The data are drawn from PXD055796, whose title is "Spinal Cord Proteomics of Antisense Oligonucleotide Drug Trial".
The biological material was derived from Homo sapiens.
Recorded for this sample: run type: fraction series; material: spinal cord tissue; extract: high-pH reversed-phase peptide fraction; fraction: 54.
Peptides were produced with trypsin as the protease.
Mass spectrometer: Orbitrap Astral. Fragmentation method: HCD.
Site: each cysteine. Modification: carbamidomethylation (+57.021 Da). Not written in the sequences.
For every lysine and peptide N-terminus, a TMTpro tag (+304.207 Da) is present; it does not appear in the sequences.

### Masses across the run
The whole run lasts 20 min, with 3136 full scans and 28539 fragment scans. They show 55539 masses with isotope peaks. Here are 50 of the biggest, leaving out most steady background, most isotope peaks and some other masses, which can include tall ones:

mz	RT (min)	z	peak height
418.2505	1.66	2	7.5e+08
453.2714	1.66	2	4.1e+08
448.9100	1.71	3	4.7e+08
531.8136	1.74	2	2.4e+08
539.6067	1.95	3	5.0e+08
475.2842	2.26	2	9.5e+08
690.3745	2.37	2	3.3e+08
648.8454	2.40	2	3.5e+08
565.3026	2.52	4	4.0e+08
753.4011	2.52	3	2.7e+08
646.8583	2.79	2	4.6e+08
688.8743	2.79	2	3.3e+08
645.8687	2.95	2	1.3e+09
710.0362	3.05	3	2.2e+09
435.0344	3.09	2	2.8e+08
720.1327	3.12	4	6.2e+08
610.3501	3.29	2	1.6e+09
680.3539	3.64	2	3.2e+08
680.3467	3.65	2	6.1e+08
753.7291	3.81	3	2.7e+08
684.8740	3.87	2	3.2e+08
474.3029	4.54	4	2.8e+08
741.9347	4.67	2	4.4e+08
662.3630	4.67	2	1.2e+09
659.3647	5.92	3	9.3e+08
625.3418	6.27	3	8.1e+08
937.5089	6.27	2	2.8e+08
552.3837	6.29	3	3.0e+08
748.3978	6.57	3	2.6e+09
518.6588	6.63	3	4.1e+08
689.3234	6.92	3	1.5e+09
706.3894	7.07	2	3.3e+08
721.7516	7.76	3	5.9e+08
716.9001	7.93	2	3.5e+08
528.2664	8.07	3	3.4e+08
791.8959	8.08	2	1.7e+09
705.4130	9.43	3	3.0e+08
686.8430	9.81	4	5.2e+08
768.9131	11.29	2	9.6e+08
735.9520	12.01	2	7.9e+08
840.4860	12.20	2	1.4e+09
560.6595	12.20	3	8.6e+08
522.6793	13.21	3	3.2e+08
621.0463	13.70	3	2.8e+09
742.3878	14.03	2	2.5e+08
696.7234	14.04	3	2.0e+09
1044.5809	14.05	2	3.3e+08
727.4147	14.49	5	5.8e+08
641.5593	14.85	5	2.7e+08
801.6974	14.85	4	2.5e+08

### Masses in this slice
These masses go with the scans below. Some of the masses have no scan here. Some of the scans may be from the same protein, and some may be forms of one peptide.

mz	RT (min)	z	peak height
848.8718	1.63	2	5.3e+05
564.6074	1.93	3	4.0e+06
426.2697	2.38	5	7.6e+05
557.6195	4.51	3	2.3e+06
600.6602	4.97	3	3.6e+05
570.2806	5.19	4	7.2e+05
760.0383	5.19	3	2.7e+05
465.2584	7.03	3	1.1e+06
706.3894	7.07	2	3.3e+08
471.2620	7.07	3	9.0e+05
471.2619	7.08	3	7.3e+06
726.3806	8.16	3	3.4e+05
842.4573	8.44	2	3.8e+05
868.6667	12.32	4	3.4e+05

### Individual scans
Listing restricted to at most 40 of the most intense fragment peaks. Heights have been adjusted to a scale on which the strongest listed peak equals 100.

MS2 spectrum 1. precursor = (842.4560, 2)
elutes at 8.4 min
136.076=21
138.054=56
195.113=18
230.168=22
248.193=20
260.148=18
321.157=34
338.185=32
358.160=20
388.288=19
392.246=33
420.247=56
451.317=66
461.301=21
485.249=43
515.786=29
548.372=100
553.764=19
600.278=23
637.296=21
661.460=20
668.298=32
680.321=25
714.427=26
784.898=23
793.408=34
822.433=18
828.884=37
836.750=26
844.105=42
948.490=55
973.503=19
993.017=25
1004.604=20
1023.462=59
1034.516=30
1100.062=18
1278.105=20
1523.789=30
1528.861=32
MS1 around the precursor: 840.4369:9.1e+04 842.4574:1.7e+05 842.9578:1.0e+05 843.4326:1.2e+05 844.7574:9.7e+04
Leading candidate: DMELDDLPK [secure]
Marked peaks:
358.160: internal ELD
392.246: a(1)
420.247: b(1)
451.317: y(1)
548.372: y(2)
661.460: y(3)
680.321: b(3)
793.408: b(4)
1004.604: y(6)
1023.462: b(6)

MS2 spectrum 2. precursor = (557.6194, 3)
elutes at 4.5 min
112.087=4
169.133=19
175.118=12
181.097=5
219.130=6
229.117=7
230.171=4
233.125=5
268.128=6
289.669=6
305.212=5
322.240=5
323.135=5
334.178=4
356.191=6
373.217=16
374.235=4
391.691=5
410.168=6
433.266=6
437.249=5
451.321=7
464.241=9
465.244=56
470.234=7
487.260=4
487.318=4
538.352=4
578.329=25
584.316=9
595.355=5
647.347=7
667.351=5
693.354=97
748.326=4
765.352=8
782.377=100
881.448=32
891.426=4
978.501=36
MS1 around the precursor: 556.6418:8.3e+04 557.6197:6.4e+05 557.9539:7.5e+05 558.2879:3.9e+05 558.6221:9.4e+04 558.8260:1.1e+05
Leading candidate: CLDPVDT(-h2o)PNPTR [probable]
Marked peaks:
112.087: Imm-R-NH3
175.118: y(1)
181.097: internal T(-h2o)P
229.117: internal LD
305.212: intact tag
334.178: y(6) 2+
356.191: y(3)-NH3
373.217: y(3)
391.691: y(7) 2+
410.168: internal DT(-h2o)PN
437.249: a(1)
465.244: b(1)
470.234: y(4)-NH3
487.260: y(4)
578.329: b(2)
584.316: y(5)
667.351: y(6)
693.354: b(3)
765.352: y(7)-NH3
782.377: y(7)
881.448: y(8)
978.501: y(9)

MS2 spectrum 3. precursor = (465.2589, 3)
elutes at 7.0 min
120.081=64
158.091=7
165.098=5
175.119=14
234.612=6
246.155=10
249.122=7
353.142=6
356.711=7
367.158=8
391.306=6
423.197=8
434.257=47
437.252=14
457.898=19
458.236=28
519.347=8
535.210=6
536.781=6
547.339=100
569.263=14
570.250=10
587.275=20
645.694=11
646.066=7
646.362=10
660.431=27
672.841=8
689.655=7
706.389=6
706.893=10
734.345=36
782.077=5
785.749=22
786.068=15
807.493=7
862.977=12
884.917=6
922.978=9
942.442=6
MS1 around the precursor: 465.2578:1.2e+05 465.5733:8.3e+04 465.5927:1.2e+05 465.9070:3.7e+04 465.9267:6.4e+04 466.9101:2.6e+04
Leading candidate: ELIFEET(-h2o)AR [favoured]; alternatively ELIFEE(-h2o)TAR [outside chance]
Marked peaks for the leading candidate:
120.081: Imm-F
158.091: y(1)-NH3
165.098: y(3) 2+
175.119: y(1)
246.155: y(2)
434.257: b(1)
458.236: y(4)
519.347: a(2)
547.339: b(2)
569.263: y(5)-H2O
570.250: y(5)-NH3
587.275: y(5)
660.431: b(3)
734.345: y(6)
807.493: b(4)

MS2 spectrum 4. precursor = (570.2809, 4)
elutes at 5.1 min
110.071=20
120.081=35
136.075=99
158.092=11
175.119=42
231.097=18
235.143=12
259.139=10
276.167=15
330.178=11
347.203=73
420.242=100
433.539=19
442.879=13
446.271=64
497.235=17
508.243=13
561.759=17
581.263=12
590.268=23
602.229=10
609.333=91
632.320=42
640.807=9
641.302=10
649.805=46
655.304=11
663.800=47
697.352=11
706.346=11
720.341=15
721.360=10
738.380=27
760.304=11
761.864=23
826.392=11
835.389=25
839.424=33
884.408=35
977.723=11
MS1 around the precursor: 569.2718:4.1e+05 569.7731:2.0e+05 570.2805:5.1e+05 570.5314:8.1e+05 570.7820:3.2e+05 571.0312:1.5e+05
Leading candidate: DPDHDHTGFLTEYVATR [secure]
Marked peaks:
110.071: Imm-H
120.081: Imm-F
136.075: Imm-Y
158.092: y(1)-NH3
175.119: y(1)
231.097: internal TE
259.139: y(2)-NH3
276.167: y(2)
330.178: y(3)-NH3
347.203: y(3)
420.242: b(1)
446.271: y(4)
561.759: b(7) 2+
581.263: b(8)-H2O 2+
590.268: b(8) 2+
602.229: internal PDHDH
609.333: y(5)
632.320: b(3)
663.800: b(9) 2+
720.341: b(10) 2+
721.360: y(6)-NH3
738.380: y(6)
761.864: b(11)-H2O 2+
826.392: b(12)-H2O 2+
835.389: b(12) 2+
839.424: y(7)
884.408: b(5)

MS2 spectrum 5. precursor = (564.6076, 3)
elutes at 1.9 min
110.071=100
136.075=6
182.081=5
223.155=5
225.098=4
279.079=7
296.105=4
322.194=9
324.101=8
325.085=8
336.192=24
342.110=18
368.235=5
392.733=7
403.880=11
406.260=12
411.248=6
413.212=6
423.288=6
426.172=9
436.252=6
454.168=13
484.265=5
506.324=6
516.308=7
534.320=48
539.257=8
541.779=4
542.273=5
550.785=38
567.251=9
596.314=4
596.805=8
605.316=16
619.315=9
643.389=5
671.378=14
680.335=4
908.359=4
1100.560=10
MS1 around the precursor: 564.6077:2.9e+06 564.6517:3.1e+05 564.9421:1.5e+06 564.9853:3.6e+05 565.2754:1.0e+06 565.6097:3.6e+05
Leading candidate: TQHLSNDHICY [secure]
Marked peaks:
110.071: Imm-H
136.075: Imm-Y
182.081: y(1)
324.101: y(2)-H2O
336.192: b(3) 2+
342.110: y(2)
392.733: b(4) 2+
406.260: b(1)
436.252: b(5) 2+
454.168: internal SNDH
484.265: b(6)-H2O 2+
506.324: a(2)
516.308: b(2)-H2O
534.320: b(2)
541.779: b(7)-H2O 2+
542.273: b(7)-NH3 2+
550.785: b(7) 2+
619.315: b(8) 2+
643.389: a(3)
671.378: b(3)
908.359: y(7)
1100.560: b(7)

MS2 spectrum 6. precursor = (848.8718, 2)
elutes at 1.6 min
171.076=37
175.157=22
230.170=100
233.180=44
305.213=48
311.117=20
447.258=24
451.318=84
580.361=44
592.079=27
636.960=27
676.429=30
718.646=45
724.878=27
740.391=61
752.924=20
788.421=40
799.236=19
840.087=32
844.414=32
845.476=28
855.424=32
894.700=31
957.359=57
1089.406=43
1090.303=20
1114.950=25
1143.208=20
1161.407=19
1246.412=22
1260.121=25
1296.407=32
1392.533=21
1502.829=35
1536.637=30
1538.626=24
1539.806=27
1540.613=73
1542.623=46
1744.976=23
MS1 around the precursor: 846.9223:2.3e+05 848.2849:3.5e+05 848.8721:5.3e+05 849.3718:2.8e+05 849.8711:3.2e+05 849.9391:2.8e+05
Leading candidate: CGCCDCEK [secure]
Marked peaks:
305.213: intact tag
451.318: y(1)
580.361: y(2)
740.391: y(3)
855.424: y(4)
957.359: b(5)
1246.412: b(7)

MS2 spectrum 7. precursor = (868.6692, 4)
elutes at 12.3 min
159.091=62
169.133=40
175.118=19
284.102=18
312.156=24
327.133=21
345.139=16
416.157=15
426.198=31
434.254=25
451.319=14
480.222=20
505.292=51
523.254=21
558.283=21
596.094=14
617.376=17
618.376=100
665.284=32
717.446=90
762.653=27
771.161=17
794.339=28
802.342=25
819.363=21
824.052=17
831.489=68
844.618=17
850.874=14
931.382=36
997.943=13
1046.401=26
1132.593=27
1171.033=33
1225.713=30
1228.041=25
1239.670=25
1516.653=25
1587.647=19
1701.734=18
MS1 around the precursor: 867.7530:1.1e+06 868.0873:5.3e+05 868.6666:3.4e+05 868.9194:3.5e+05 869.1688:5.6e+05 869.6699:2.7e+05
Leading candidate: EALVNWDPVDQTVLANEQVDEHGCSWR [secure]
Marked peaks:
159.091: Imm-W
175.118: y(1)
312.156: internal DPV
345.139: internal DQT
416.157: internal NWD
434.254: b(1)
505.292: b(2)
618.376: b(3)
665.284: y(5)
717.446: b(4)
794.339: y(13) 2+
802.342: y(6)
831.489: b(5)
850.874: y(14) 2+
931.382: y(7)
1046.401: y(8)
1132.593: b(7)
1228.041: y(21) 2+
1587.647: y(13)

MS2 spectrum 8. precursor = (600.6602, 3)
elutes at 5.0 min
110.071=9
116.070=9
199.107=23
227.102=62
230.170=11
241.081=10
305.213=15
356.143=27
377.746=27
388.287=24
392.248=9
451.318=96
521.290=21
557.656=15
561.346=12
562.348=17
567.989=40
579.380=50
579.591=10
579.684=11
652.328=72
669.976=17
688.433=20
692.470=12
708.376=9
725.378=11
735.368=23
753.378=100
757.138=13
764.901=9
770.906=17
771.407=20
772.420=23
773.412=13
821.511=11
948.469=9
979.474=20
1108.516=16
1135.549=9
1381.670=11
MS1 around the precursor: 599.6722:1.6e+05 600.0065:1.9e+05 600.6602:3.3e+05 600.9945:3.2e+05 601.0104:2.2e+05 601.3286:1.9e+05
Leading candidate: SEMTPEELQK [secure]
Marked peaks:
199.107: internal TP
227.102: internal PE
305.213: intact tag
356.143: internal PEE
392.248: b(1)
451.318: y(1)
521.290: b(2)
562.348: y(2)-NH3
579.380: y(2)
652.328: b(3)
692.470: y(3)
735.368: b(4)-H2O
753.378: b(4)
821.511: y(4)
979.474: b(6)
1108.516: b(7)

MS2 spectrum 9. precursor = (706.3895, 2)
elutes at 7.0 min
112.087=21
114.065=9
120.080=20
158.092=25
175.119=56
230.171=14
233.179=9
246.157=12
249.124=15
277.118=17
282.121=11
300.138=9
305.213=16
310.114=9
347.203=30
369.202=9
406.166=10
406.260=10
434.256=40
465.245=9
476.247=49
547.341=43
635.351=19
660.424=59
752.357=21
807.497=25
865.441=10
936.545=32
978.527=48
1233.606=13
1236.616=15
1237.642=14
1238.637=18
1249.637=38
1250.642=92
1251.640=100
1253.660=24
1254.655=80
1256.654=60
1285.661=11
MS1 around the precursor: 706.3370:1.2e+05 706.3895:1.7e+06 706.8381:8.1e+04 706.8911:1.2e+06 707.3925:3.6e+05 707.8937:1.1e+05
Leading candidate: ELIFEETAR [secure]
Marked peaks:
112.087: Imm-R-NH3
120.080: Imm-F
158.092: y(1)-NH3
175.119: y(1)
246.157: y(2)
249.124: internal FE-CO
277.118: internal FE
305.213: intact tag
347.203: y(3)
406.260: a(1)
434.256: b(1)
476.247: y(4)
547.341: b(2)
660.424: b(3)
752.357: y(6)
807.497: b(4)
865.441: y(7)
978.527: y(8)

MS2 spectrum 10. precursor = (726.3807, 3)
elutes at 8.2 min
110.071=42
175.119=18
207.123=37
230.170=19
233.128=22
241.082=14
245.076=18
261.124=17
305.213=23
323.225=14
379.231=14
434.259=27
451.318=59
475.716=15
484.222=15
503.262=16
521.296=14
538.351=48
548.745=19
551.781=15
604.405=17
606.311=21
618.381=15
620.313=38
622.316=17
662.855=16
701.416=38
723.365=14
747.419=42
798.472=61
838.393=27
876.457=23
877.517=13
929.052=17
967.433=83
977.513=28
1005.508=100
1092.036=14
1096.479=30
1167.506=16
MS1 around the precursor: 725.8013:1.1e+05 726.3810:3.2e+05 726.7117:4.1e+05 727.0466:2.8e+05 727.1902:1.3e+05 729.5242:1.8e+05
Leading candidate: EGMTDEEALVPYSK [secure]
Marked peaks:
305.213: intact tag
434.259: b(1)
451.318: y(1)
538.351: y(2)
622.316: b(3)
701.416: y(3)
723.365: b(4)
798.472: y(4)
838.393: b(5)
967.433: b(6)
1096.479: b(7)
1167.506: b(8)

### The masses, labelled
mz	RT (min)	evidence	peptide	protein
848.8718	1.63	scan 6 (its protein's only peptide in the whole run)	CGCCDCEK	COL6A2 (rests on one peptide)
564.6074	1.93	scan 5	TQHLSNDHICY	MAPK1
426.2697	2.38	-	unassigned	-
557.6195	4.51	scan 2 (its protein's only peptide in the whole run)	CLDPVDT(-h2o)PNPTR	SLPI (rests on one peptide)
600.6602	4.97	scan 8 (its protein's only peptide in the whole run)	SEMTPEELQK	SNRPD2 (rests on one peptide)
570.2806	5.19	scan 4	DPDHDHTGFLTEYVATR	MAPK1
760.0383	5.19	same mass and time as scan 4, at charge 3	DPDHDHTGFLTEYVATR	MAPK1
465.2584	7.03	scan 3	ELIFEET(-h2o)AR (site uncertain)	MAPK1
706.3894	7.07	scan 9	ELIFEETAR	MAPK1
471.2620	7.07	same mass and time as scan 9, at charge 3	ELIFEETAR	MAPK1
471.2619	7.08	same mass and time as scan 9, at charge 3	ELIFEETAR	MAPK1
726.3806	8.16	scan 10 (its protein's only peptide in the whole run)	EGMTDEEALVPYSK	ROBO2 (rests on one peptide)
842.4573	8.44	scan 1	DMELDDLPK	MAPK1
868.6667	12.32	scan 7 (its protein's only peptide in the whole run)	EALVNWDPVDQTVLANEQVDEHGCSWR	LARS2 (rests on one peptide)

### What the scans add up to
- Scans 1, 3, 4, 5 and 9: 4 peptides of Mitogen-activated protein kinase 1 (MAPK1, P28482). These scans cover residues 118-128, 175-191, 332-340 and 345-353 of its 360 residues.